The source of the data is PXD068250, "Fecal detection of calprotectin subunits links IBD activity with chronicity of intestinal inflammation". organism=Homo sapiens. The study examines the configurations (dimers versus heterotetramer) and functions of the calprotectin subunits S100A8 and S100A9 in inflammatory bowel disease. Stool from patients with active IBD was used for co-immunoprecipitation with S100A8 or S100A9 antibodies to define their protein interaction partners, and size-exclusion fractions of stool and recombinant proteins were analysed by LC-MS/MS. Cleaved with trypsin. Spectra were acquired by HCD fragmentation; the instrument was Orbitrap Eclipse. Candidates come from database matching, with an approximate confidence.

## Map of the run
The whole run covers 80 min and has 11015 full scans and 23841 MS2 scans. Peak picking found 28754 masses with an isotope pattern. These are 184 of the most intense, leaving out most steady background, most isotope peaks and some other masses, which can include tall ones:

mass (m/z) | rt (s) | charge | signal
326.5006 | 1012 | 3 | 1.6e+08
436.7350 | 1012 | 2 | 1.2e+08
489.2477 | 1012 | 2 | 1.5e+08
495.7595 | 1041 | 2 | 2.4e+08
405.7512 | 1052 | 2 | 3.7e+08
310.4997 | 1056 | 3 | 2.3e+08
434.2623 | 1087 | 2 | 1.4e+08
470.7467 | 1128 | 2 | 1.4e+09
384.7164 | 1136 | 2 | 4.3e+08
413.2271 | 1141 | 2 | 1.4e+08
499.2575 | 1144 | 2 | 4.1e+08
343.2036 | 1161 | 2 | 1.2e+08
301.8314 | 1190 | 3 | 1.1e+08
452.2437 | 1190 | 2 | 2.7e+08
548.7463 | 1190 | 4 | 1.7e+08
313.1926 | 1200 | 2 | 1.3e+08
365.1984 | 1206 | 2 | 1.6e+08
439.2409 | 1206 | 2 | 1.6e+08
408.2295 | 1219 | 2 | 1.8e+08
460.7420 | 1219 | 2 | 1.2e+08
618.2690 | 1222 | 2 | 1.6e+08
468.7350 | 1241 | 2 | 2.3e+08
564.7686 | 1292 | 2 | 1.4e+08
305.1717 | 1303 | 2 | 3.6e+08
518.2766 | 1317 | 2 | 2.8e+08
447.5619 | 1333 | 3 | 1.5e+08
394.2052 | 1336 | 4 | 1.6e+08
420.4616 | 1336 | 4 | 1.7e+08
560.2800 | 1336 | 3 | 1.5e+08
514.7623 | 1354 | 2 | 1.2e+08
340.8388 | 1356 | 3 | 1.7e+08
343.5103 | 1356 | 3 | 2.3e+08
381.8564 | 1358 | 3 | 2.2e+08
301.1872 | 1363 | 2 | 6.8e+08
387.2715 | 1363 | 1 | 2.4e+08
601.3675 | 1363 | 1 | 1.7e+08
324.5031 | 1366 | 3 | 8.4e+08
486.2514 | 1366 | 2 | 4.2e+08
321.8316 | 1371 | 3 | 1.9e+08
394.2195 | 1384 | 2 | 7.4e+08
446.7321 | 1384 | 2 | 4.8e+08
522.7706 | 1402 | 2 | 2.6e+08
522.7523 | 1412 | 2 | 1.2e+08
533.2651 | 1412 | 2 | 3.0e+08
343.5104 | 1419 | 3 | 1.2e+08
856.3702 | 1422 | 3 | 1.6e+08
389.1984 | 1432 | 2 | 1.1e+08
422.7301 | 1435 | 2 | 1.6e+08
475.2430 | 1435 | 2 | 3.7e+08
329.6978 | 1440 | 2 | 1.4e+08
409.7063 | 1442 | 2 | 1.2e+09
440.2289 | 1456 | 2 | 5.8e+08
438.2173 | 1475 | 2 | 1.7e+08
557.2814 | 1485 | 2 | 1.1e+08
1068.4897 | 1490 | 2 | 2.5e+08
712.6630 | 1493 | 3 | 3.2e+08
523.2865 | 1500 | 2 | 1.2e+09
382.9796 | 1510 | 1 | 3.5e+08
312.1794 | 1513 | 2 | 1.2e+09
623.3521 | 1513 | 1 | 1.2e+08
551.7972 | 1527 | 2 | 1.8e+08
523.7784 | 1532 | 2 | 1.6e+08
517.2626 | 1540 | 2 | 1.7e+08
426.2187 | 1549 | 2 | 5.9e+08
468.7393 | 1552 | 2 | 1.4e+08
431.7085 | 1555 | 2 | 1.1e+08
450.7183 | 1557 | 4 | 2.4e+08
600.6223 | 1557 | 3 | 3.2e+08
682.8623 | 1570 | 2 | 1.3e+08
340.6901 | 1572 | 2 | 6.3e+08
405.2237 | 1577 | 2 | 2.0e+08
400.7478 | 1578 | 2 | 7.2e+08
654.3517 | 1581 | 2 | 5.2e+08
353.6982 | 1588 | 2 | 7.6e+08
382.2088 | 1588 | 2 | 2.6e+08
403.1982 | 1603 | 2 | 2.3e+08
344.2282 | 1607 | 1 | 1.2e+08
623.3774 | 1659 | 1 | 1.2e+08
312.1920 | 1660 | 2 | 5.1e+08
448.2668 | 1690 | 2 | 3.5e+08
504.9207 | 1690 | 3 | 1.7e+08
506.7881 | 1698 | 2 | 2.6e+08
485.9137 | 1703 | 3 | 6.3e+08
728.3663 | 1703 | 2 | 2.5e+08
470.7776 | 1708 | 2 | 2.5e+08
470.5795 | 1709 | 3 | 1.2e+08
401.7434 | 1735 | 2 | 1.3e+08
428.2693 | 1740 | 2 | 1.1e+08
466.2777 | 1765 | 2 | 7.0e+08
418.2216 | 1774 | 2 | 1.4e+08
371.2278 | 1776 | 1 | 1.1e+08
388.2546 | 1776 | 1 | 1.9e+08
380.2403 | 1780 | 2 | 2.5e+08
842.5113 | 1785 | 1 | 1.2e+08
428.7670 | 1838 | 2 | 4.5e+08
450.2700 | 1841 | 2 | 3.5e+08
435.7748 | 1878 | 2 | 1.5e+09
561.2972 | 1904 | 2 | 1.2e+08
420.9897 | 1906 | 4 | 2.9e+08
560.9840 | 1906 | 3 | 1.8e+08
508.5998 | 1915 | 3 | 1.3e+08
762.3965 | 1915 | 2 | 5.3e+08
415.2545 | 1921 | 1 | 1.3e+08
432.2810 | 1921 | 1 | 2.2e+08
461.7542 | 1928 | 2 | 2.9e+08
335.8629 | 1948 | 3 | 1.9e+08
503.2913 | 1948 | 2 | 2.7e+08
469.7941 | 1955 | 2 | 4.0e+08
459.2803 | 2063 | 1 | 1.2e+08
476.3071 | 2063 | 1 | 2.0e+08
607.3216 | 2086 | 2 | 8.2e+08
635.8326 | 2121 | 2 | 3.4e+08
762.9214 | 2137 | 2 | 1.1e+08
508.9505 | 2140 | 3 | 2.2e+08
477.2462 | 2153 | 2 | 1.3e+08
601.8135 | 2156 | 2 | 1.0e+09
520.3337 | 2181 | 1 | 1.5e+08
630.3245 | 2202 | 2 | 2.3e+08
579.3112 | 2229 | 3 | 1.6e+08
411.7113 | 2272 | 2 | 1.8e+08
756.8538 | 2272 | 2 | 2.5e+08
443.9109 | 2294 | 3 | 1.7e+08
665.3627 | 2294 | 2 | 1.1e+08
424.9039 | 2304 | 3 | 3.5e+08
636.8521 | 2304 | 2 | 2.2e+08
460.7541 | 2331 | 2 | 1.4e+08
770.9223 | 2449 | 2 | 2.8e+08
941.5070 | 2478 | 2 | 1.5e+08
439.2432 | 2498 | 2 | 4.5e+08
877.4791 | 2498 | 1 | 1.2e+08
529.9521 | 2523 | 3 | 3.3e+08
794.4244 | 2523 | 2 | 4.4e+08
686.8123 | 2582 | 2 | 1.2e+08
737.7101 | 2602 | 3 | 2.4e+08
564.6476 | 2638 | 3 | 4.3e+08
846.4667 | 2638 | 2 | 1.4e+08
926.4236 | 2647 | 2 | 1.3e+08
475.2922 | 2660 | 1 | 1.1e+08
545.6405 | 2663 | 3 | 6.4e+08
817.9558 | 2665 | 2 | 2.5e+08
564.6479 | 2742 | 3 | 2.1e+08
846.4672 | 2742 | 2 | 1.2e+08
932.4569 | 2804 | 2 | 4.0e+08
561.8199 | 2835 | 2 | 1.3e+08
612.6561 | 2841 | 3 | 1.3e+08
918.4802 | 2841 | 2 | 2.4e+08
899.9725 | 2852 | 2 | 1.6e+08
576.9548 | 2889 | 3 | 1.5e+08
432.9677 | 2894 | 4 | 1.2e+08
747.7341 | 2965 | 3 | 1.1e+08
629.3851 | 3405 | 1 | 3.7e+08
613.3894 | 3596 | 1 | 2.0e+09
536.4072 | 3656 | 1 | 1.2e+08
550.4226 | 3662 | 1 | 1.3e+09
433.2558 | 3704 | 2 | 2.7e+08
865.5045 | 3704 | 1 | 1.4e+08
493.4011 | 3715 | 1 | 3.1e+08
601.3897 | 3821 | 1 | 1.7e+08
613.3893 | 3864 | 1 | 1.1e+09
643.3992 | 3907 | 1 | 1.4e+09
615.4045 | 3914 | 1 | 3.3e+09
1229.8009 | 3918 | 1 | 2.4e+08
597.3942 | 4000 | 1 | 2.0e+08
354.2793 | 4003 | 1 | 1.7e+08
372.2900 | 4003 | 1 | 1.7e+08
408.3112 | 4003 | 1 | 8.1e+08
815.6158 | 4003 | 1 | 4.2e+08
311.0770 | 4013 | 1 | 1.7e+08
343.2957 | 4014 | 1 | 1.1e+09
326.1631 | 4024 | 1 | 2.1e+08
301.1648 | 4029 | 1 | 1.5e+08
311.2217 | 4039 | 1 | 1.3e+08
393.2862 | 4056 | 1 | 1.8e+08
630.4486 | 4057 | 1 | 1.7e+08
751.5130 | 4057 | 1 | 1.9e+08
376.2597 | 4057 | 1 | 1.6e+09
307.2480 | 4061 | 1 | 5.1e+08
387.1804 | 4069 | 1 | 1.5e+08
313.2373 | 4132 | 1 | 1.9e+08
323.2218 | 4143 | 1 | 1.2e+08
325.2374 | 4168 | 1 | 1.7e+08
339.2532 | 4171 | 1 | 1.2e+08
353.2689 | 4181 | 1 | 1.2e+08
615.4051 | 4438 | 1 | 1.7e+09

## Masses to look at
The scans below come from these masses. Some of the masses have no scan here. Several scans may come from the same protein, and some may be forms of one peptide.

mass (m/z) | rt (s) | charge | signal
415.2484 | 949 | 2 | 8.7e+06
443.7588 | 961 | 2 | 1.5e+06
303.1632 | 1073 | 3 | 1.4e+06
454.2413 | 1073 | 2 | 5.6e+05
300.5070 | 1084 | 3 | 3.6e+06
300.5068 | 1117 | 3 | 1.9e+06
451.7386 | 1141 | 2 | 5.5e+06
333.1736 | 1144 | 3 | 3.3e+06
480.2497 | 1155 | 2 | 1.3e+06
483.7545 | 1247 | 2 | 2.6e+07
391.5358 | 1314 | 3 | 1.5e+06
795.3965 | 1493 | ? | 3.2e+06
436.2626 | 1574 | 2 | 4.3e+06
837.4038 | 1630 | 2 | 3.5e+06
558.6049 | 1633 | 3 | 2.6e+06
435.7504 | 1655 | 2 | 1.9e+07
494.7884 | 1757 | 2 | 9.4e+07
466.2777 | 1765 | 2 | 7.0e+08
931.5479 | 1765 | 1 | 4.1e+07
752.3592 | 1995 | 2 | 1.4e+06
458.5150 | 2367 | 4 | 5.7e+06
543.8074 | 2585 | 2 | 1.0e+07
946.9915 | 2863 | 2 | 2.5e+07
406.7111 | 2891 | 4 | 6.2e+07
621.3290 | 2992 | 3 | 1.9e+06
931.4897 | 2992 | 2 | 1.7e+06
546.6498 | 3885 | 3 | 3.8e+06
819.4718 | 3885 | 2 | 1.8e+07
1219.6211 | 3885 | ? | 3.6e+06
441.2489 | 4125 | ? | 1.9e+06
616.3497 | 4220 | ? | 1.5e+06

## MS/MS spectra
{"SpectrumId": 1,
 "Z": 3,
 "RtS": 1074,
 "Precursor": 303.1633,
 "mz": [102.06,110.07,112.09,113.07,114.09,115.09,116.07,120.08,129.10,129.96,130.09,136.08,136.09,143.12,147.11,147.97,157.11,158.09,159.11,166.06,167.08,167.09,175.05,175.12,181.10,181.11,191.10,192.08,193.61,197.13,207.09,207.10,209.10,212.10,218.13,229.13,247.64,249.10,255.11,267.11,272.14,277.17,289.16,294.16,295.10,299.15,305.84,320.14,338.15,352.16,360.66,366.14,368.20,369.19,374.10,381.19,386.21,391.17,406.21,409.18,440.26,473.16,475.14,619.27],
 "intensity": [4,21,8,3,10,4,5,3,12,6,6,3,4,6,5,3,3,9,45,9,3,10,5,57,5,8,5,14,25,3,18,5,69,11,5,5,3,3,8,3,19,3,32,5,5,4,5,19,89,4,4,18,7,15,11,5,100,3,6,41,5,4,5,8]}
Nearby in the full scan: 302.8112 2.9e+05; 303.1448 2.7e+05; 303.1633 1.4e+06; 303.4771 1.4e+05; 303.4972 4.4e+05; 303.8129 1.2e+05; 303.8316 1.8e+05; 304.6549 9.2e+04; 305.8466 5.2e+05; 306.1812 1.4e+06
Putative peptide: AHEALPNR (secure, 99%)
From: Immunoglobulin heavy constant mu (IGHM, P01871) (or a close relative)
Marked peaks: imm E at 102.06, imm H at 110.07, imm R-NH3 at 112.09, y1-H2O at 157.11, y1-NH3 at 158.09, y1 at 175.12, a2 at 181.11, y3(2+) at 193.61, b2 at 209.10, internal PN at 212.10, internal HE-H2O at 249.10, internal HE at 267.11, y2-NH3 at 272.14, y2 at 289.16, b3-H2O at 320.14, b3 at 338.15, y3-H2O at 368.20, y3-NH3 at 369.19, a4 at 381.19, y3 at 386.21, b4-H2O at 391.17, b4 at 409.18

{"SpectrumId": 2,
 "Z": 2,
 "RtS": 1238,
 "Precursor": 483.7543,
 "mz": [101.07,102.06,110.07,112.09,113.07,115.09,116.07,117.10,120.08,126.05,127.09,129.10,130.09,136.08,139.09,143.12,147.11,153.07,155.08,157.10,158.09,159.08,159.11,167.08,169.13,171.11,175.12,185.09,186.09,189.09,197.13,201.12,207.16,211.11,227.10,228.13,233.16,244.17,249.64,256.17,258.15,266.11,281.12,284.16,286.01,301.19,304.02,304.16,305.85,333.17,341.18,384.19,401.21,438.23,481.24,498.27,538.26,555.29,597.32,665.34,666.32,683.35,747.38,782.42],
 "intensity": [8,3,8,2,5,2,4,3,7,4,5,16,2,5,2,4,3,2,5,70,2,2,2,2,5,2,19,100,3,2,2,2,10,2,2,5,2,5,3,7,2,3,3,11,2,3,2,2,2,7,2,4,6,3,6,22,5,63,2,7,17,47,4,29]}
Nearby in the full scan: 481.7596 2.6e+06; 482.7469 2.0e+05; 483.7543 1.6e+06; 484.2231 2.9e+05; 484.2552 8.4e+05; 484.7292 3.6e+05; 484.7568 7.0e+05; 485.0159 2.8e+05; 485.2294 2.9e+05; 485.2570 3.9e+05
Putative peptide: (+26)-SAVQGPPER (probable, 85%)
From: Immunoglobulin heavy constant alpha 1 (IGHA1, P01876) (or a close relative)
Marked peaks: imm Q at 101.07, imm E at 102.06, imm R-NH3 at 112.09, internal GP-CO at 127.09, internal AV-CO at 143.12, internal GP at 155.08, a2 at 157.10, y1-NH3 at 158.09, b2-H2O at 167.08, internal AV at 171.11, y1 at 175.12, b2 at 185.09, internal QG at 186.09, internal PE at 227.10, internal VQ at 228.13, y4(2+) at 249.64, a3 at 256.17, b3 at 284.16, y2 at 304.16, y6-H2O(2+) at 333.17, y3-NH3 at 384.19, y3 at 401.21, y4-NH3 at 481.24, y4 at 498.27, y5-NH3 at 538.26, y5 at 555.29, y6-H2O at 665.34, y6-NH3 at 666.32, y6 at 683.35, y7 at 782.42

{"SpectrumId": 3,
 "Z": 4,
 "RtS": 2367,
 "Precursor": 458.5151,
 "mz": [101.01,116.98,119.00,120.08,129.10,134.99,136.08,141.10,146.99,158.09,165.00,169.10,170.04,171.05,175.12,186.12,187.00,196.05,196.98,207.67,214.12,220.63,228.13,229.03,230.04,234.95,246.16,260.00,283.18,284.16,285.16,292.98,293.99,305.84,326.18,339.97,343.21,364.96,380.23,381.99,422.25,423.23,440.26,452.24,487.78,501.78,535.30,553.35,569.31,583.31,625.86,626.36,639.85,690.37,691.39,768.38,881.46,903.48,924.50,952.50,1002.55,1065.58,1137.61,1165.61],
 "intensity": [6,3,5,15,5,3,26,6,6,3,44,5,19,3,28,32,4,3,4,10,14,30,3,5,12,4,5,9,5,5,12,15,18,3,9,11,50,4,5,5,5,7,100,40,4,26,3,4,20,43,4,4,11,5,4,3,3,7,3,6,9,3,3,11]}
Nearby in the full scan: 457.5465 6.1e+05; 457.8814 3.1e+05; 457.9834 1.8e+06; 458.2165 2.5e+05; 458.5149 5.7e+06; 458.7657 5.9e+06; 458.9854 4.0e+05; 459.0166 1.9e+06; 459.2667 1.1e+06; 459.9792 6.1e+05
Putative peptide: (cam)-GVALHRPDVYLLPPAR (favoured, 75%)
From: Immunoglobulin heavy constant mu (IGHM, P01871) (or a close relative), if the peptide is right
Marked peaks: imm Y at 136.08, internal PA-CO at 141.10, y1-NH3 at 158.09, internal PA at 169.10, y1 at 175.12, a2 at 186.12, b2 at 214.12, y4(2+) at 220.63, y2 at 246.16, b3 at 285.16, y3-NH3 at 326.18, y3 at 343.21, b4-H2O at 380.23, y4-H2O at 422.25, y4-NH3 at 423.23, y4 at 440.26, b8(2+) at 452.24, b9(2+) at 501.78, b5 at 535.30, y5 at 553.35, b10(2+) at 583.31, b11(2+) at 639.85, b6 at 691.39, b8 at 903.48, b9 at 1002.55, a10 at 1137.61, b10 at 1165.61

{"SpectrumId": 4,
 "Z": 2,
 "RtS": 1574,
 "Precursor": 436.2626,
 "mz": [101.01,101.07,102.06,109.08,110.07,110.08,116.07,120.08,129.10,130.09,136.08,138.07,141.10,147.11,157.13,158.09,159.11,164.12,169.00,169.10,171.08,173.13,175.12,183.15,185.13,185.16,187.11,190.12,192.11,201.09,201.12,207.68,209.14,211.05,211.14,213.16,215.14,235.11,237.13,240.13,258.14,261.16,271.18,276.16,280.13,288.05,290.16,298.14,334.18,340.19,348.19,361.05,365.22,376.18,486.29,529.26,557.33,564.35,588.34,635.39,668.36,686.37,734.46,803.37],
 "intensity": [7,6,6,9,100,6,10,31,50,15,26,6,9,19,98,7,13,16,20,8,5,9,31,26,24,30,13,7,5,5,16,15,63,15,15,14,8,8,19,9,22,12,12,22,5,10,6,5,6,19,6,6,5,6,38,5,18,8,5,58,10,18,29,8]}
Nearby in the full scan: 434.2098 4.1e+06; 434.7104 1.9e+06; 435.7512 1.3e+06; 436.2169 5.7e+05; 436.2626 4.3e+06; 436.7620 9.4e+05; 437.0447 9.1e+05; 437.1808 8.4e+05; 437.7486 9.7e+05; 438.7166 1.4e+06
Putative peptide: HVAYIIR (secure, 98%)
From: Lipocalin-1 (LCN1, P31025) (or a close relative)
Marked peaks: imm H at 110.07, imm Y at 136.08, y1-NH3 at 158.09, y1 at 175.12, a2 at 209.14, b2 at 237.13, y2-NH3 at 271.18, b3-H2O at 290.16, internal VAY at 334.18, internal AYI at 348.19, y4 at 564.35, y5 at 635.39, y6 at 734.46

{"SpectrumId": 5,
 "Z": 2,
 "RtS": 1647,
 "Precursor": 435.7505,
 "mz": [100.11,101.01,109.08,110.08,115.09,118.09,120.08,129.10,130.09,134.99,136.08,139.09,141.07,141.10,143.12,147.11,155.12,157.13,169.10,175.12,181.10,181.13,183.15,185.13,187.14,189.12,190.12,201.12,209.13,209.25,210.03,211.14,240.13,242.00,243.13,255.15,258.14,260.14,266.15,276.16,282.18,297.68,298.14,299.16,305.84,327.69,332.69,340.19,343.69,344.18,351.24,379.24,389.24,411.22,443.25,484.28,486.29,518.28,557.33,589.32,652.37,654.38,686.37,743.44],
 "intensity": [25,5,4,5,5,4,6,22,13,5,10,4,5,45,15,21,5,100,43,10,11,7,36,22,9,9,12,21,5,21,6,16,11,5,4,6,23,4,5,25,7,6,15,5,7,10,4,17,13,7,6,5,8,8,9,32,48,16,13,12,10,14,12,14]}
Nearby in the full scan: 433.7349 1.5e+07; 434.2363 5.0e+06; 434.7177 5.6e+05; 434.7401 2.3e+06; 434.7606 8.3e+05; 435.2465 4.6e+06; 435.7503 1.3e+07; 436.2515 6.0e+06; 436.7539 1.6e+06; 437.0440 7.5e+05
Putative peptide: ALP(ox)SPIEK (outside chance, 25%) or ALPSP(ox)IEK (outside chance, 15%)
Marked peaks, taking the likeliest candidate: y1-H2O at 129.10, y1-NH3 at 130.09, y1 at 147.11, a2 at 157.13, b2 at 185.13, y2-H2O at 258.14, y2 at 276.16, internal P(ox)SP at 298.14, internal PIE at 340.19, y6(2+) at 343.69, y3 at 389.24, internal LP(ox)SP at 411.22, y4 at 486.29, y6 at 686.37

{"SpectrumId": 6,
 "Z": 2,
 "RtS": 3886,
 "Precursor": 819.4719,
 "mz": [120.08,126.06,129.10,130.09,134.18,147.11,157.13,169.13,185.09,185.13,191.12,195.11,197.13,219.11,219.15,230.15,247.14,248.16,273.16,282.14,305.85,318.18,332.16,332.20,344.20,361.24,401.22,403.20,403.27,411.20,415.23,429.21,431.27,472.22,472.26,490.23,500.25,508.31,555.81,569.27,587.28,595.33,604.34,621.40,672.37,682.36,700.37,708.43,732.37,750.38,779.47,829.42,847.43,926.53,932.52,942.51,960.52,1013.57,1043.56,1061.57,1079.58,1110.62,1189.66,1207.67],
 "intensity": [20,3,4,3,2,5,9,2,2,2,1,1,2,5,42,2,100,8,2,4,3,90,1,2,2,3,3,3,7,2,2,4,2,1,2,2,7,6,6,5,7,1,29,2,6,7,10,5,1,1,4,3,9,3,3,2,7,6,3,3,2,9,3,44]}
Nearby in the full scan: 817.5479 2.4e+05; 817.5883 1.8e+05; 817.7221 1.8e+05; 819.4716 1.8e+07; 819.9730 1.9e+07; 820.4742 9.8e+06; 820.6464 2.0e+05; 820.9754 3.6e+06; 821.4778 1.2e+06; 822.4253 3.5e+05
Putative peptide: VFAIPPSFASIFLTK (secure, 99%)
From: Immunoglobulin heavy constant mu (IGHM, P01871) (or a close relative)
Marked peaks: imm F at 120.08, y1-H2O at 129.10, y1-NH3 at 130.09, y1 at 147.11, internal AI-CO at 157.13, internal PS at 185.09, internal AI at 185.13, internal FA-CO at 191.12, internal PP at 195.11, internal FA at 219.11, a2 at 219.15, y2-H2O at 230.15, b2 at 247.14, y2 at 248.16, internal PPS at 282.14, b3 at 318.18, internal PSF at 332.16, internal FAI at 332.20, y3 at 361.24, internal PSFA at 403.20, a4 at 403.27, internal PPSF at 429.21, b4 at 431.27, internal PSFAS at 490.23, internal PPSFA at 500.25, y4 at 508.31, y10(2+) at 555.81, internal PPSFAS at 587.28, y11-H2O(2+) at 595.33, y11(2+) at 604.34, y5 at 621.40, y6 at 708.43, y7 at 779.47, y8 at 926.53, y9 at 1013.57, y10 at 1110.62, y11-H2O at 1189.66, y11 at 1207.67

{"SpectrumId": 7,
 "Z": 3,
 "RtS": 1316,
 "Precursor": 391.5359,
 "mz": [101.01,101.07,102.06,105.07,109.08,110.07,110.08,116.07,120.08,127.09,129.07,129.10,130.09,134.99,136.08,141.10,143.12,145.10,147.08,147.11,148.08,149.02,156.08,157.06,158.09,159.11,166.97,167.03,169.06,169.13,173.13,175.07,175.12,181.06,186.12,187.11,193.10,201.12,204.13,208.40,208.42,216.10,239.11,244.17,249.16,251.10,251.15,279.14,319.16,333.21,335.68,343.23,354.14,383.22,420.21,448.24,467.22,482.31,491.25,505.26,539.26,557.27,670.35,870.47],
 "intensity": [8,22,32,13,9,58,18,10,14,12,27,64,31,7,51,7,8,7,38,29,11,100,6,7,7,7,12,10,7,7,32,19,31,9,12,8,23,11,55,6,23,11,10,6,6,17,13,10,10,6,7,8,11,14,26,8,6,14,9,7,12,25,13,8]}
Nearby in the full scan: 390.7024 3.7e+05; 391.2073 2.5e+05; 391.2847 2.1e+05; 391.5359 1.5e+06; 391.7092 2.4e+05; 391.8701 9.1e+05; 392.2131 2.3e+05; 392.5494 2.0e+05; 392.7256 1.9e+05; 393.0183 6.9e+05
Putative peptide: no peptide assigned

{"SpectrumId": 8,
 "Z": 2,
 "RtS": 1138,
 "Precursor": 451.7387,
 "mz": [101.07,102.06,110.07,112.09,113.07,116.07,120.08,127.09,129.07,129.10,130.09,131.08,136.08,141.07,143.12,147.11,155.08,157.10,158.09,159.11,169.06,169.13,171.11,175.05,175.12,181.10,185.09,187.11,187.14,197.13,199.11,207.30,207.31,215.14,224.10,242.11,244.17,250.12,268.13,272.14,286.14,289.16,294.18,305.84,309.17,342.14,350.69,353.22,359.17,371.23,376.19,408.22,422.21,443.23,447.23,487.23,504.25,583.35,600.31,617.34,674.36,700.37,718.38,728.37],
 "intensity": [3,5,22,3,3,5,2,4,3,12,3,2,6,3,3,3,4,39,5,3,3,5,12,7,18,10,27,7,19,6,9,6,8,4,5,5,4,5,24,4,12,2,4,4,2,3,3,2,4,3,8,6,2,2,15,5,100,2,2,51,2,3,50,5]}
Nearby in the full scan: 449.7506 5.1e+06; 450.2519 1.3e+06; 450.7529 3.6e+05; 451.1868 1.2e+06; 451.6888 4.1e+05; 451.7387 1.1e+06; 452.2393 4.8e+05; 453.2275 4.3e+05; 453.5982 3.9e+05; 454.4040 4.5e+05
Putative peptide: SPTLGASNR (secure, 99%)
From: Myeloperoxidase (MPO, P05164)
Marked peaks: internal GA-CO at 101.07, imm R-NH3 at 112.09, internal GA at 129.07, internal LG-CO at 143.12, a2 at 157.10, y1-NH3 at 158.09, internal LG at 171.11, y1 at 175.12, internal PT-H2O at 181.10, b2 at 185.09, internal TL-CO at 187.14, internal TL-H2O at 197.13, internal PT at 199.11, internal TL at 215.14, b3-H2O at 268.13, y2-NH3 at 272.14, b3 at 286.14, y2 at 289.16, y6(2+) at 309.17, y7-H2O(2+) at 350.69, y3-NH3 at 359.17, y3 at 376.19, y8(2+) at 408.22, precursor-NH3(2+) at 443.23, y4 at 447.23, y5-NH3 at 487.23, y5 at 504.25, y6-NH3 at 600.31, y6 at 617.34, y7-H2O at 700.37, y7 at 718.38

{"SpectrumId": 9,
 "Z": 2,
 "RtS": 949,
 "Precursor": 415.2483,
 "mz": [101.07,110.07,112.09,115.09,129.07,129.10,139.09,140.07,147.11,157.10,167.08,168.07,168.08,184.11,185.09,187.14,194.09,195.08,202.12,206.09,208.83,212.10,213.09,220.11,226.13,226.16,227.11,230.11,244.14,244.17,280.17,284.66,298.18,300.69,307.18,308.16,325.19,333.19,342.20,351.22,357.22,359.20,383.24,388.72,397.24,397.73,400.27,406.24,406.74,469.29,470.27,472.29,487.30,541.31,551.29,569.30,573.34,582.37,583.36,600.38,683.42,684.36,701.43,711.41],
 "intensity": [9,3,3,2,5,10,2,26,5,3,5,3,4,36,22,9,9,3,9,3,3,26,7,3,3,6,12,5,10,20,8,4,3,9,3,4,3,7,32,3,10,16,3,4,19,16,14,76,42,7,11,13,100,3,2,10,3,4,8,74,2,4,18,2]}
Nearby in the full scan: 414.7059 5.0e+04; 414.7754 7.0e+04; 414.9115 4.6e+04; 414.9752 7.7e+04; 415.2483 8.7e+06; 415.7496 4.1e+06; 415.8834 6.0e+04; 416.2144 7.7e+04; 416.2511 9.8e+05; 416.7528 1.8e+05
Putative peptide: QTISRPK (secure, 99%)
From: Immunoglobulin heavy constant mu (IGHM, P01871) (or a close relative)
Marked peaks: a1 at 101.07, imm R-NH3 at 112.09, y1-H2O at 129.10, y1 at 147.11, a2 at 202.12, b2-H2O at 212.10, b2-NH3 at 213.09, internal SR-H2O at 226.13, y2-H2O at 226.16, b2 at 230.11, internal SR at 244.14, y2 at 244.17, b5-H2O(2+) at 284.66, y5(2+) at 300.69, b3-H2O at 325.19, b6-H2O(2+) at 333.19, b6(2+) at 342.20, y6(2+) at 351.22, internal ISR at 357.22, y3-NH3 at 383.24, y3 at 400.27, precursor-H2O(2+) at 406.24, precursor-NH3(2+) at 406.74, y4-H2O at 469.29, y4-NH3 at 470.27, y4 at 487.30, b5-NH3 at 569.30, y5-H2O at 582.37, y5-NH3 at 583.36, y5 at 600.38, y6-H2O at 683.42, y6 at 701.43

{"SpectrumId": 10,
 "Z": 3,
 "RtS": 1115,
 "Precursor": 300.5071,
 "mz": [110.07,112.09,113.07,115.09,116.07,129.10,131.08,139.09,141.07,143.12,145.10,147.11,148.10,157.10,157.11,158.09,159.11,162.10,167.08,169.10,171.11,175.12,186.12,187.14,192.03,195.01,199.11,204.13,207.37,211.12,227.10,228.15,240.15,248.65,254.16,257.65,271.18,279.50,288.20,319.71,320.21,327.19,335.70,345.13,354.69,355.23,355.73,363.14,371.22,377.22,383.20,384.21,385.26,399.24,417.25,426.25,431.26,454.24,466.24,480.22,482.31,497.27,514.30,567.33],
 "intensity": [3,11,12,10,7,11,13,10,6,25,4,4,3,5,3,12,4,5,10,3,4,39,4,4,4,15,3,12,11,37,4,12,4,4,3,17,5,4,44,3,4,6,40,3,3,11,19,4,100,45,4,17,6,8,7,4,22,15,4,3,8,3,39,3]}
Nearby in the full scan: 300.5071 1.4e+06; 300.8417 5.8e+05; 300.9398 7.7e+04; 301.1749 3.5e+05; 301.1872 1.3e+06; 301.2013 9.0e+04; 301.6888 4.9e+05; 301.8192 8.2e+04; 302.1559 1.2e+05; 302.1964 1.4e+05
Putative peptide: TQRPLER (favoured, 75%) or TQRPELR (outside chance, 20%)
From: Envoplakin (EVPL, Q92817), if the peptide is right
Marked peaks, taking the likeliest candidate: imm R-NH3 at 112.09, y1-H2O at 157.11, y1-NH3 at 158.09, y1 at 175.12, y4-H2O(2+) at 248.65, y4(2+) at 257.65, y5-NH3(2+) at 327.19, y5(2+) at 335.70, b6-NH3(2+) at 354.69, y3-H2O at 399.24, y3 at 417.25, b4-NH3 at 466.24, y4-NH3 at 497.27, y4 at 514.30

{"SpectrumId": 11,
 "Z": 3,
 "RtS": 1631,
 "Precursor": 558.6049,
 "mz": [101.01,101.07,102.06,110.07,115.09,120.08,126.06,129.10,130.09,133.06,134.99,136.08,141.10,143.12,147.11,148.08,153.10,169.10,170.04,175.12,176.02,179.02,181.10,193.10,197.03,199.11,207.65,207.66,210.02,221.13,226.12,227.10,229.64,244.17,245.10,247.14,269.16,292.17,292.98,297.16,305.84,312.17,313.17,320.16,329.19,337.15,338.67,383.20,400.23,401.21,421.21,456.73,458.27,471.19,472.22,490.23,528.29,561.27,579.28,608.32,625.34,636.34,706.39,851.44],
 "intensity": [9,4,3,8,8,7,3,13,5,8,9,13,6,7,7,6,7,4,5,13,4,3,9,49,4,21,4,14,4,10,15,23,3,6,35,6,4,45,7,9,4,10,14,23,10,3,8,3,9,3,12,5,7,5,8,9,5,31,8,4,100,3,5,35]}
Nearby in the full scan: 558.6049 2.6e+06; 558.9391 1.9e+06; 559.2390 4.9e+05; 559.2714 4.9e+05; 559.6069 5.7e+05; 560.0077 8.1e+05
Putative peptide: (cam)-YVTSAPM(ox)PEPQAPGR (favoured, 65%)
From: Immunoglobulin heavy constant mu (IGHM, P01871) (or a close relative), if the peptide is right
Marked peaks: imm Q at 101.07, imm E at 102.06, imm Y at 136.08, internal AP-CO at 141.10, internal AP at 169.10, y1 at 175.12, a1 at 193.10, internal PE-CO at 199.11, internal PQ at 226.12, internal PE at 227.10, internal PM(ox) at 245.10, a2 at 292.17, internal PQA at 297.16, y3-NH3 at 312.17, y6(2+) at 313.17, b2 at 320.16, y3 at 329.19, y4-NH3 at 383.20, y4 at 400.23, b3 at 421.21, internal PM(ox)PE at 471.19, b4-H2O at 490.23, y5 at 528.29, b5-H2O at 561.27, b5 at 579.28, y6-NH3 at 608.32, y6 at 625.34, y8 at 851.44

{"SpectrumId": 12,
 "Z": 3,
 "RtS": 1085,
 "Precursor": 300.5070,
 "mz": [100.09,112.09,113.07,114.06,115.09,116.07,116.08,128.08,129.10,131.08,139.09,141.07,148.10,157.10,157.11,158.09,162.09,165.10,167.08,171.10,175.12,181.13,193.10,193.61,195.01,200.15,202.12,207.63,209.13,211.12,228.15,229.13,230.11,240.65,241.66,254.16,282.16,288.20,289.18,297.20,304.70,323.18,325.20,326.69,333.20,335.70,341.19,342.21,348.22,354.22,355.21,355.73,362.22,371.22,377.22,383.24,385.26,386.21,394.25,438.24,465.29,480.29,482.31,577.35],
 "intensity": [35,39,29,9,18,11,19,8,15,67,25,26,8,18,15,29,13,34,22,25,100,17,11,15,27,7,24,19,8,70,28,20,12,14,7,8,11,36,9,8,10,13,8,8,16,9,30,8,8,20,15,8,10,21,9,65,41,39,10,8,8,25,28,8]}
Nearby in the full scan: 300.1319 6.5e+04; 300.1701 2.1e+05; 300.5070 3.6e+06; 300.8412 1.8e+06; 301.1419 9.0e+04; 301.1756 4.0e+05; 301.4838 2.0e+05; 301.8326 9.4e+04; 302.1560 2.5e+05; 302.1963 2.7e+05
Putative peptide: TQRPLER (favoured, 70%)
From: Envoplakin (EVPL, Q92817), if the peptide is right
Marked peaks: imm R-NH3 at 112.09, y1-H2O at 157.11, y1-NH3 at 158.09, y1 at 175.12, b3(2+) at 193.61, a2 at 202.12, y3(2+) at 209.13, b2 at 230.11, y5(2+) at 335.70, b3 at 386.21

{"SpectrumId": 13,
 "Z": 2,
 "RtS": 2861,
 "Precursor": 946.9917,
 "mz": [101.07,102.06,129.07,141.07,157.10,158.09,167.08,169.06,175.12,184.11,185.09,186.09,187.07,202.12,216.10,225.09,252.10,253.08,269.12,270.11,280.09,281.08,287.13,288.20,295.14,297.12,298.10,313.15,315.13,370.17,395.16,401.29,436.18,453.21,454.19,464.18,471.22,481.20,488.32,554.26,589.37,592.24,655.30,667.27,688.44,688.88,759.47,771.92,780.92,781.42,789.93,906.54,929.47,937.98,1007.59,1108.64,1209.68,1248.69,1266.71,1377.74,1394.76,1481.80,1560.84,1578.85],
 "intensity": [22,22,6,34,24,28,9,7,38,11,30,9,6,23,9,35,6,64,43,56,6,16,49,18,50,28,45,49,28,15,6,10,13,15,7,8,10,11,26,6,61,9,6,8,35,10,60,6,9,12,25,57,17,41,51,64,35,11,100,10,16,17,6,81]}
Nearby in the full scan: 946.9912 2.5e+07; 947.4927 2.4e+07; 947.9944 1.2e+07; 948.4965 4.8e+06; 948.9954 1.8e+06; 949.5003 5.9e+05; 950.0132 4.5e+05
Putative peptide: QE(cam)PSQGTTTFAVTSILR (uncertain, 50%) or (cam)-QEPSQGTTTFAVTSILR (outside chance, 15%)
From: Immunoglobulin heavy constant alpha 1 (IGHA1, P01876), if the peptide is right
Marked peaks, taking the likeliest candidate: a1 at 101.07, internal PS-CO at 157.10, y1-NH3 at 158.09, internal PS-H2O at 167.08, y1 at 175.12, internal PS at 185.09, internal QG at 186.09, internal SQ at 216.10, a2 at 287.13, y2 at 288.20, internal PSQ-H2O at 295.14, b2-H2O at 297.12, b2-NH3 at 298.10, internal PSQ at 313.15, b2 at 315.13, internal PSQG at 370.17, b3-NH3 at 395.16, y3 at 401.29, internal PSQGT at 471.22, b4-H2O at 481.20, y4 at 488.32, y5 at 589.37, b6-NH3 at 667.27, y6 at 688.44, y13-H2O(2+) at 688.88, y7 at 759.47, y15-H2O(2+) at 780.92, y15-NH3(2+) at 781.42, y15(2+) at 789.93, y8 at 906.54, precursor-H2O(2+) at 937.98, y9 at 1007.59, y10 at 1108.64, y11 at 1209.68, y12-H2O at 1248.69, y12 at 1266.71, y13-NH3 at 1377.74, y13 at 1394.76, y14 at 1481.80, y15-H2O at 1560.84, y15 at 1578.85

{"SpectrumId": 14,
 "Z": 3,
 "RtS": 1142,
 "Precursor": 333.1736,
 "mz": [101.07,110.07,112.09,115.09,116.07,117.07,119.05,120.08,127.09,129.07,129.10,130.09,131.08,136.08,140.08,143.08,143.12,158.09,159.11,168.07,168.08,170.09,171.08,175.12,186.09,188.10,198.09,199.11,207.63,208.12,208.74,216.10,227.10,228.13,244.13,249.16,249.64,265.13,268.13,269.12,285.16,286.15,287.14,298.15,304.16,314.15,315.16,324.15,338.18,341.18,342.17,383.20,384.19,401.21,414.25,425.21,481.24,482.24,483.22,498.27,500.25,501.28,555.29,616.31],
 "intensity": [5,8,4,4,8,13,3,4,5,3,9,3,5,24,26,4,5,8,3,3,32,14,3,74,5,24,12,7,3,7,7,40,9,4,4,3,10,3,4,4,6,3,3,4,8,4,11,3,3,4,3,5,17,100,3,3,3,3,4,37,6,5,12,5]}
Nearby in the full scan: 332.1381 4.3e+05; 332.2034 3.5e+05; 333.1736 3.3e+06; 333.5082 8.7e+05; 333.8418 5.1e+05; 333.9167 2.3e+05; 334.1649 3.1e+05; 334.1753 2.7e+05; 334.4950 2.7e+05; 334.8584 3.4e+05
Relative to scan 2, this peptide measures about 31.00 Da heavier. The peaks in common include that scan's y1, y2, y3, y4, y4(2+) and y5. Shifted by that mass: scan 2's b2 to 216.10, b3 to 315.16.
Putative peptide: (cam)-SAVQGPPER (favoured, 75%)
From: Immunoglobulin heavy constant alpha 1 (IGHA1, P01876) (or a close relative), if the peptide is right
Marked peaks: imm Q at 101.07, imm R-NH3 at 112.09, a1 at 117.07, y1-NH3 at 158.09, y1 at 175.12, internal QG at 186.09, a2 at 188.10, b2-H2O at 198.09, internal PE-CO at 199.11, b2 at 216.10, internal PE at 227.10, internal VQ at 228.13, y4(2+) at 249.64, y8(3+) at 285.16, y2-H2O at 286.15, y2-NH3 at 287.14, y2 at 304.16, b3 at 315.16, internal PPE at 324.15, y3-H2O at 383.20, y3-NH3 at 384.19, y3 at 401.21, b4-H2O at 425.21, y4-NH3 at 481.24, b5-H2O at 482.24, b5-NH3 at 483.22, y4 at 498.27, b5 at 500.25, y5 at 555.29

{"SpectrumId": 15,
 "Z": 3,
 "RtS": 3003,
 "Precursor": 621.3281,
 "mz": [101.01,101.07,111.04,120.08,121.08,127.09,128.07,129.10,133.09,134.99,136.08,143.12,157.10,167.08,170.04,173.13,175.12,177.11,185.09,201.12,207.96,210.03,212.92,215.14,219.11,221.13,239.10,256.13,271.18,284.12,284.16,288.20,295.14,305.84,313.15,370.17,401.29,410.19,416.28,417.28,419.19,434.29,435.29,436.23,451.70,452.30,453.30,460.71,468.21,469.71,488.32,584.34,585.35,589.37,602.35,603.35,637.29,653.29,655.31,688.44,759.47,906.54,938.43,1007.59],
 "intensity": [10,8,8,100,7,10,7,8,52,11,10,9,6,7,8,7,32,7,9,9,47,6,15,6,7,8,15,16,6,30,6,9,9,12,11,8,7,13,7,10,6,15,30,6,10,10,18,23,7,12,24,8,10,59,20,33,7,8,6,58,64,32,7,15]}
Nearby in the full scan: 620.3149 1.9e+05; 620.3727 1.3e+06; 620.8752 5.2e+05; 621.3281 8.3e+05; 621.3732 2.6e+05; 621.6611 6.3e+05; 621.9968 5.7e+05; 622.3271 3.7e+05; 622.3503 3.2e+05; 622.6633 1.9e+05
Putative peptide: (+26)-QEPSQGTTTFAVTSILR (probable, 90%)
From: Immunoglobulin heavy constant alpha 1 (IGHA1, P01876)
Marked peaks: imm Q at 101.07, imm F at 120.08, a1 at 127.09, internal PS-CO at 157.10, internal PS-H2O at 167.08, internal VT-CO at 173.13, y1 at 175.12, internal PS at 185.09, internal VT at 201.12, internal FA at 219.11, a2 at 256.13, y2-NH3 at 271.18, b2 at 284.12, y2 at 288.20, internal PSQ-H2O at 295.14, internal PSQ at 313.15, internal PSQG at 370.17, y3 at 401.29, b4 at 468.21, y4 at 488.32, y5 at 589.37, b6 at 653.29, y6 at 688.44, y7 at 759.47, y8 at 906.54, b9-H2O at 938.43, y9 at 1007.59

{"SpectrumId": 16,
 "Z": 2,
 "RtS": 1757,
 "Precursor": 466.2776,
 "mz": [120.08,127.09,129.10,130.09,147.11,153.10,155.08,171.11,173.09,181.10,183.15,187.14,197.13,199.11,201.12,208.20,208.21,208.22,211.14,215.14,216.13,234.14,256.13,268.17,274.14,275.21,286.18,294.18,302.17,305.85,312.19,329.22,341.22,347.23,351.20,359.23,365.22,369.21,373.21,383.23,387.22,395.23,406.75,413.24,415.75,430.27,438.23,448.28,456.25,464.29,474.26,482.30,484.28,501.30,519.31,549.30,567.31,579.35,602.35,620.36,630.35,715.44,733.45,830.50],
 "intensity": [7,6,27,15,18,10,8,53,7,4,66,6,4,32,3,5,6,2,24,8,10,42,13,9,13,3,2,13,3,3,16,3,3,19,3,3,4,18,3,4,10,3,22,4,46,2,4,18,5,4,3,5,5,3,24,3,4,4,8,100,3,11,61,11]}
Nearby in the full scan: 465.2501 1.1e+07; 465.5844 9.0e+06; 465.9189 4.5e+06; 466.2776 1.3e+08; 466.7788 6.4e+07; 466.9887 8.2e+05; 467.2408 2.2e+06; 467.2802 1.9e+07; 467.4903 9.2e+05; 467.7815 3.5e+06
Putative peptide: TPLTATLSK (secure, 99%)
From: Immunoglobulin heavy constant alpha 1 (IGHA1, P01876)
Marked peaks: y1-H2O at 129.10, y1-NH3 at 130.09, y1 at 147.11, internal TA-H2O at 155.08, a2 at 171.11, internal TA at 173.09, b2-H2O at 181.10, internal PL-CO at 183.15, internal LT-CO at 187.14, internal LT-H2O at 197.13, b2 at 199.11, internal LS at 201.12, internal PL at 211.14, internal LT at 215.14, y2-H2O at 216.13, y2 at 234.14, internal TAT-H2O at 256.13, internal LTA-H2O at 268.17, internal TAT at 274.14, internal LTA at 286.18, b3-H2O at 294.18, y6-NH3(2+) at 302.17, b3 at 312.19, y3-H2O at 329.22, y3 at 347.23, internal ATLS at 373.21, internal PLTA at 383.23, internal LTAT at 387.22, b4-H2O at 395.23, y8-H2O(2+) at 406.75, b4 at 413.24, y8(2+) at 415.75, y4-H2O at 430.27, y4 at 448.28, b5 at 484.28, y5-H2O at 501.30, y5 at 519.31, b6-H2O at 567.31, y6-H2O at 602.35, y6 at 620.36, y7-H2O at 715.44, y7 at 733.45, y8 at 830.50

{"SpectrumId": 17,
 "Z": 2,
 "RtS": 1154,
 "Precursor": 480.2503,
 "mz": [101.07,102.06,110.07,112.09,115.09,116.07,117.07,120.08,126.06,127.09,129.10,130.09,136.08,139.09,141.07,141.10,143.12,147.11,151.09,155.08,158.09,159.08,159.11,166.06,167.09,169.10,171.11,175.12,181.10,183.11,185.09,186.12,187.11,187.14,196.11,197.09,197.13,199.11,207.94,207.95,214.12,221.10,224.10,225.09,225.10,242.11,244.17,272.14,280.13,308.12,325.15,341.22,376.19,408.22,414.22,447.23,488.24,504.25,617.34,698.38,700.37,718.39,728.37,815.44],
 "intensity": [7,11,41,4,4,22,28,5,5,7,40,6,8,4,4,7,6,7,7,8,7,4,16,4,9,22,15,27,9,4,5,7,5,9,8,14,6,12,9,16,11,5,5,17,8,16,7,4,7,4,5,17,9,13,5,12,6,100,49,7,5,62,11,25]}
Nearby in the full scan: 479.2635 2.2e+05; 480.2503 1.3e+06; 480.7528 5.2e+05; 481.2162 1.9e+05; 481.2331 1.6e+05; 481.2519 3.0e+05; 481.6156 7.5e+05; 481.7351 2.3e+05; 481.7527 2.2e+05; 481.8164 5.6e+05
Relative to scan 8, this peptide measures about 57.02 Da heavier. The peaks in common include that scan's y1, y3, y4, y5, y6, y7 and y8(2+). Shifted by that mass: that scan's b2 to 242.11.
Putative peptide: (cam)-SPTLGASNR (probable, 85%)
From: Myeloperoxidase (MPO, P05164)
Marked peaks: imm R-NH3 at 112.09, a1 at 117.07, internal AS-H2O at 141.07, internal LG-CO at 143.12, y1-NH3 at 158.09, internal AS at 159.08, internal LG at 171.11, y1 at 175.12, internal PT-H2O at 181.10, internal PT at 199.11, a2 at 214.12, b2-H2O at 224.10, b2 at 242.11, y2-NH3 at 272.14, b3-H2O at 325.15, y3 at 376.19, y8(2+) at 408.22, y4 at 447.23, y5 at 504.25, y6 at 617.34, y7-H2O at 700.37, y7 at 718.39, y8 at 815.44

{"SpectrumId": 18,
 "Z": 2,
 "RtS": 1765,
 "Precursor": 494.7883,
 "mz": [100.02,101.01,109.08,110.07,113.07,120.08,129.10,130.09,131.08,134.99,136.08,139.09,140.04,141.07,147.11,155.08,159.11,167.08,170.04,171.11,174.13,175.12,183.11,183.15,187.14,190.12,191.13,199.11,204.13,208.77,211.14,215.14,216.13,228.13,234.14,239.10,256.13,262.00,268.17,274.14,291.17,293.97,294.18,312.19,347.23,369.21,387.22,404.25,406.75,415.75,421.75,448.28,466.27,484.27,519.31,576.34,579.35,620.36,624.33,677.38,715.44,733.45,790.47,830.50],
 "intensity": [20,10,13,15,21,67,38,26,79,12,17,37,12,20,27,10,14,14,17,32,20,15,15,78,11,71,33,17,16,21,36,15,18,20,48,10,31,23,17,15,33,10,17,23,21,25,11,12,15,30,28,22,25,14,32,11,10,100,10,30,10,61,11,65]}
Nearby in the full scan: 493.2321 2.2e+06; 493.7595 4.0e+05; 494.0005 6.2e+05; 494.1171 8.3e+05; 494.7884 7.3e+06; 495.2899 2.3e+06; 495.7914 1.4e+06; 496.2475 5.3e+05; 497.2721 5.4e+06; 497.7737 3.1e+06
Against scan 16, this peptide measures about 57.02 Da heavier. Shared peaks include that scan's y2, y3, y4, y5, y6, y7, y8 and y8(2+). Moved by the same mass: scan 16's b2 to 256.13, b3 to 369.21.
Putative peptide: (cam)-TPLTATLSK (favoured, 80%)
From: Immunoglobulin heavy constant alpha 1 (IGHA1, P01876), if the peptide is right
Marked peaks: y1-H2O at 129.10, y1-NH3 at 130.09, a1 at 131.08, y1 at 147.11, y2-H2O at 216.13, a2 at 228.13, y2 at 234.14, b2 at 256.13, internal TAT at 274.14, internal PLT-H2O at 294.18, internal PLT at 312.19, y3 at 347.23, b3 at 369.21, internal LTAT at 387.22, y8-H2O(2+) at 406.75, y8(2+) at 415.75, y4 at 448.28, internal PLTAT at 484.27, y5 at 519.31, y6 at 620.36, b6-H2O at 624.33, y7-H2O at 715.44, y7 at 733.45, y8 at 830.50

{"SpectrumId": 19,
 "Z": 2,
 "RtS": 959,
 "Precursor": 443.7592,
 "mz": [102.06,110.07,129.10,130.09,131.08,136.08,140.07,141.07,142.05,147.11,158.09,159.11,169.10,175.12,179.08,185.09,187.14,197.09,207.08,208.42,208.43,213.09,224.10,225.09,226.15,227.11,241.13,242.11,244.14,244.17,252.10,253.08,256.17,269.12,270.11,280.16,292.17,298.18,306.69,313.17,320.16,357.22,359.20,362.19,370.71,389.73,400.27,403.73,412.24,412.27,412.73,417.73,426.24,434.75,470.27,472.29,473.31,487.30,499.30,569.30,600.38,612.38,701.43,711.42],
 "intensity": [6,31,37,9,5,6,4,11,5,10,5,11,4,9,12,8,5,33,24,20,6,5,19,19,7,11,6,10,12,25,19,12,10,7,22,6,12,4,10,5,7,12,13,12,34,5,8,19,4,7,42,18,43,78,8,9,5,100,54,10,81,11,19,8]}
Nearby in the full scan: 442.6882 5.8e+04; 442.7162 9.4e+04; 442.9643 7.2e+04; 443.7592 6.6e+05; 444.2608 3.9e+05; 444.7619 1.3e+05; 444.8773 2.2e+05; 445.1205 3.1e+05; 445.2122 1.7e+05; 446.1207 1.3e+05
Against scan 9, the neutral mass is about 57.02 Da heavier. Shared peaks include that scan's y1, y2, y3, y4, y5 and y6. Moved by the same mass, divided by the ion's charge: scan 9's b6(2+) to 370.71.
Putative peptide: (cam)-QTISRPK (probable, 90%)
From: Immunoglobulin heavy constant mu (IGHM, P01871) (or a close relative)
Marked peaks: y1-H2O at 129.10, y1-NH3 at 130.09, y1 at 147.11, a1 at 158.09, y2-H2O at 226.15, y2 at 244.17, b2-H2O at 269.12, b2-NH3 at 270.11, b5-H2O(2+) at 313.17, internal ISR at 357.22, b6-NH3(2+) at 362.19, b6(2+) at 370.71, y3 at 400.27, precursor-H2O(2+) at 434.75, y4-NH3 at 470.27, y4 at 487.30, y5 at 600.38, y6 at 701.43

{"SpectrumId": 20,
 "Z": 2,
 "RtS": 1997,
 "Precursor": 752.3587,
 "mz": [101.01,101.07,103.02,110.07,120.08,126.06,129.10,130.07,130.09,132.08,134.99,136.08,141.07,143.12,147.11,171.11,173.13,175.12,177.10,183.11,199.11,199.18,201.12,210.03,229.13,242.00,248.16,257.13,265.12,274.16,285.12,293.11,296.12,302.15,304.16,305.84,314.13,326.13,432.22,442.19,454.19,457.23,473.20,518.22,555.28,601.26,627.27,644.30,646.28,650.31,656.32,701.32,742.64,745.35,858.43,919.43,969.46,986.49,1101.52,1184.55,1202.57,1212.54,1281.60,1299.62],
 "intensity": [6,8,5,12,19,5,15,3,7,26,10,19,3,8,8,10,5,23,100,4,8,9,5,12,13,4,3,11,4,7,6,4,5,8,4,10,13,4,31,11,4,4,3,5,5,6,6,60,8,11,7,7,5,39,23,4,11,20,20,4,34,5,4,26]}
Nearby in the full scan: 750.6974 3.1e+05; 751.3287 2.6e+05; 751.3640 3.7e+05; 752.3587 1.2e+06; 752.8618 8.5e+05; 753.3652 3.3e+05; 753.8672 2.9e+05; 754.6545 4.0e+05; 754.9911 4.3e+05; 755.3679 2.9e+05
Putative peptide: (cam)-FPTDQLTPDQER (favoured, 80%)
From: Myeloperoxidase (MPO, P05164), if the peptide is right
Marked peaks: imm Q at 101.07, imm F at 120.08, internal PT-CO at 171.11, y1 at 175.12, a1 at 177.10, internal PT at 199.11, a2 at 274.16, internal PTD-H2O at 296.12, b2 at 302.15, y2 at 304.16, internal PTD at 314.13, y3 at 432.22, internal PTDQ at 442.19, b4 at 518.22, internal PTDQL at 555.28, y5-NH3 at 627.27, y5 at 644.30, b5 at 646.28, y11(2+) at 650.31, y6 at 745.35, y7 at 858.43, y8-NH3 at 969.46, y8 at 986.49, y9 at 1101.52, y10-H2O at 1184.55, y10 at 1202.57, y11-H2O at 1281.60, y11 at 1299.62

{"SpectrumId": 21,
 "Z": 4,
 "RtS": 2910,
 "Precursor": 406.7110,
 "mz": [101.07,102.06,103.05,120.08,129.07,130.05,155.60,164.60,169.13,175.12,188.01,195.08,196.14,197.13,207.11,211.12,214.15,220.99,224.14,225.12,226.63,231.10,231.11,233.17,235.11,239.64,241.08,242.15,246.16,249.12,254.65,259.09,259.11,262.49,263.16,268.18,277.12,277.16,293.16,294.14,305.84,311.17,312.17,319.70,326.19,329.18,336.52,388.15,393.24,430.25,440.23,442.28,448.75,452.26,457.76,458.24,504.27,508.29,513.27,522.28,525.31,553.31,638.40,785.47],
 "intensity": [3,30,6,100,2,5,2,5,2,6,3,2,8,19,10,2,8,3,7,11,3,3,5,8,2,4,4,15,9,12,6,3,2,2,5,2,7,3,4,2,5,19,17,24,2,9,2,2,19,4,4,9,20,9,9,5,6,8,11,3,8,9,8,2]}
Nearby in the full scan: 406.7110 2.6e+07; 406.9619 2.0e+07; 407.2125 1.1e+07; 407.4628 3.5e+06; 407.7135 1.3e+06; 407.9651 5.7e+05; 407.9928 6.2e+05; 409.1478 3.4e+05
Putative peptide: no reliable match

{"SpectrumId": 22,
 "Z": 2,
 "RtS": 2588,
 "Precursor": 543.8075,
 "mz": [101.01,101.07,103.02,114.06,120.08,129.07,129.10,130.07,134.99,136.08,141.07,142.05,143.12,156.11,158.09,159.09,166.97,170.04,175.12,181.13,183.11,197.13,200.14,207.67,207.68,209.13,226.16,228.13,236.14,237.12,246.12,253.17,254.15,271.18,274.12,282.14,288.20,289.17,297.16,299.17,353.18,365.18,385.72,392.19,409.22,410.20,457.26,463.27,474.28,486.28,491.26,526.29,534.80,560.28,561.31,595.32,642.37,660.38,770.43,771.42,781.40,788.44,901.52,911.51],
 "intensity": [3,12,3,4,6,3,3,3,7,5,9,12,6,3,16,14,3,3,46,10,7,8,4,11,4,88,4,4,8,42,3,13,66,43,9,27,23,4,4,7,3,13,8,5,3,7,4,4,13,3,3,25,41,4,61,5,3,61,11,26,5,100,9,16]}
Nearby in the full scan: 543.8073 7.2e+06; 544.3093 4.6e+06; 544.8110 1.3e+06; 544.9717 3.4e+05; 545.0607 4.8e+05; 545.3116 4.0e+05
Putative peptide: (cam)-QIQVSWLR (probable, 85%)
From: Immunoglobulin heavy constant mu (IGHM, P01871)
Marked peaks: imm Q at 101.07, a1 at 158.09, imm W at 159.09, y1 at 175.12, internal QV-CO at 200.14, internal QV at 228.13, internal SW-CO at 246.12, a2 at 271.18, internal SW at 274.12, b2-NH3 at 282.14, y2 at 288.20, b2 at 299.17, y6-H2O(2+) at 385.72, b3-H2O at 409.22, b3-NH3 at 410.20, y3-NH3 at 457.26, y3 at 474.28, precursor-H2O(2+) at 534.80, y4 at 561.31, b5-H2O at 595.32, y5-H2O at 642.37, y5 at 660.38, y6-H2O at 770.43, y6-NH3 at 771.42, b6-H2O at 781.40, y6 at 788.44, y7 at 901.52

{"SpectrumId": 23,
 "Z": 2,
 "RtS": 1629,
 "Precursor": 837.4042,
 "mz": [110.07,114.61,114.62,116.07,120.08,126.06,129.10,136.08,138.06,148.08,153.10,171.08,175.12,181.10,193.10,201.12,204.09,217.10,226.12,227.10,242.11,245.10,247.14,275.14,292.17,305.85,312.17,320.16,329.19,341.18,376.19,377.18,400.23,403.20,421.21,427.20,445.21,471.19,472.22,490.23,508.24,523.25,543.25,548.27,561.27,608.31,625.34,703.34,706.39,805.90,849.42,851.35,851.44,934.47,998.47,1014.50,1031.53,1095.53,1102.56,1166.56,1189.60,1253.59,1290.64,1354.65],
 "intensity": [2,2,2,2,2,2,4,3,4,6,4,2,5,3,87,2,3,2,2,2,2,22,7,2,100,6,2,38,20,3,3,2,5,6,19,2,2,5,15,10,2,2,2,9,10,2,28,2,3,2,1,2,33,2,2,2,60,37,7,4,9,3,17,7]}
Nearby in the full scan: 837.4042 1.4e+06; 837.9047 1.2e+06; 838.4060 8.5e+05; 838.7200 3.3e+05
Putative peptide: (cam)-YVTSAPM(ox)PEPQAPGR (favoured, 70%)
From: Immunoglobulin heavy constant mu (IGHM, P01871) (or a close relative), if the peptide is right
Marked peaks: imm Y at 136.08, y1 at 175.12, a1 at 193.10, internal VT at 201.12, internal PM(ox)-CO at 217.10, internal PQ at 226.12, internal PE at 227.10, internal PM(ox) at 245.10, a2 at 292.17, y3-NH3 at 312.17, b2 at 320.16, y3 at 329.19, y4 at 400.23, b3-H2O at 403.20, b3 at 421.21, internal PM(ox)PE at 471.19, b4-H2O at 490.23, b4 at 508.24, internal PEPQA at 523.25, y10(2+) at 548.27, b5-H2O at 561.27, y6-NH3 at 608.31, y6 at 625.34, y8 at 851.44, y9-CH4SO at 934.47, y9 at 998.47, y10-CH4SO at 1031.53, y10 at 1095.53, y11-CH4SO at 1102.56, y11 at 1166.56, y12-CH4SO at 1189.60, y12 at 1253.59, y13-CH4SO at 1290.64, y13 at 1354.65

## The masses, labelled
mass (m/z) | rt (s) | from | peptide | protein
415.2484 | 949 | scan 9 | QTISRPK | IGHM (or a close relative)
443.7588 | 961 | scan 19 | (cam)-QTISRPK | IGHM (or a close relative)
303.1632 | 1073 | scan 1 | AHEALPNR | IGHM (or a close relative)
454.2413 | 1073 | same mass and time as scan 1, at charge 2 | AHEALPNR | IGHM (or a close relative)
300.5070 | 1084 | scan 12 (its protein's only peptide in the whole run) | TQRPLER (uncertain) | EVPL, if the peptide is right (rests on one peptide)
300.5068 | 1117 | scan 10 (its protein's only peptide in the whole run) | TQRPLER (uncertain) | EVPL, if the peptide is right (rests on one peptide)
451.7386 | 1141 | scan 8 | SPTLGASNR | MPO
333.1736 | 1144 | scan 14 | (cam)-SAVQGPPER (uncertain) | IGHA1 (or a close relative), if the peptide is right
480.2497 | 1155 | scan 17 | (cam)-SPTLGASNR | MPO
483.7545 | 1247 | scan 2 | (+26)-SAVQGPPER | IGHA1 (or a close relative)
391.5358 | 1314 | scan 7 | unassigned | -
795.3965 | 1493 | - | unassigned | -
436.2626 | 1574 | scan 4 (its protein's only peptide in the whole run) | HVAYIIR | LCN1 (or a close relative) (rests on one peptide)
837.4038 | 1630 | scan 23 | (cam)-YVTSAPM(ox)PEPQAPGR (uncertain) | IGHM (or a close relative), if the peptide is right
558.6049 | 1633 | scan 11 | (cam)-YVTSAPM(ox)PEPQAPGR (uncertain) | IGHM (or a close relative), if the peptide is right
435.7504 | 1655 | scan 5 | ALP(ox)SPIEK (only a guess) | -
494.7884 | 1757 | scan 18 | (cam)-TPLTATLSK (uncertain) | IGHA1, if the peptide is right
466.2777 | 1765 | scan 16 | TPLTATLSK | IGHA1
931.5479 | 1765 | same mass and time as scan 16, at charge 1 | TPLTATLSK | IGHA1
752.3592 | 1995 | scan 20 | (cam)-FPTDQLTPDQER (uncertain) | MPO, if the peptide is right
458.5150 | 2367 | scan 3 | (cam)-GVALHRPDVYLLPPAR (uncertain) | IGHM (or a close relative), if the peptide is right
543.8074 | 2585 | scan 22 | (cam)-QIQVSWLR | IGHM
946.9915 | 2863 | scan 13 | QE(cam)PSQGTTTFAVTSILR (uncertain) | IGHA1, if the peptide is right
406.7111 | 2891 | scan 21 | unassigned | -
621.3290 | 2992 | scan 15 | (+26)-QEPSQGTTTFAVTSILR | IGHA1
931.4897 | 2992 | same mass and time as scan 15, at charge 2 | (+26)-QEPSQGTTTFAVTSILR | IGHA1
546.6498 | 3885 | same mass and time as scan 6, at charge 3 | VFAIPPSFASIFLTK | IGHM (or a close relative)
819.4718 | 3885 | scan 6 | VFAIPPSFASIFLTK | IGHM (or a close relative)
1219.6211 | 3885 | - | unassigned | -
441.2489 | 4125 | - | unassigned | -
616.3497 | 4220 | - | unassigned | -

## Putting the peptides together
- Scans 1, 6, 9, 19 and 22: 4 peptides of Immunoglobulin heavy constant mu (IGHM, P01871). These scans cover residues 143-150, 224-238, 316-322 and 416-423 of its 474 residues. 3 of the peptides could also come from a close relative. Scans 3, 11 and 23 may belong here too.
- Scans 2, 15 and 16: 3 peptides of Immunoglobulin heavy constant alpha 1 (IGHA1, P01876). These scans cover residues 169-177, 213-221 and 283-299 of its 398 residues. 1 of the peptides could also come from a close relative. Scans 13, 14 and 18 may belong here too.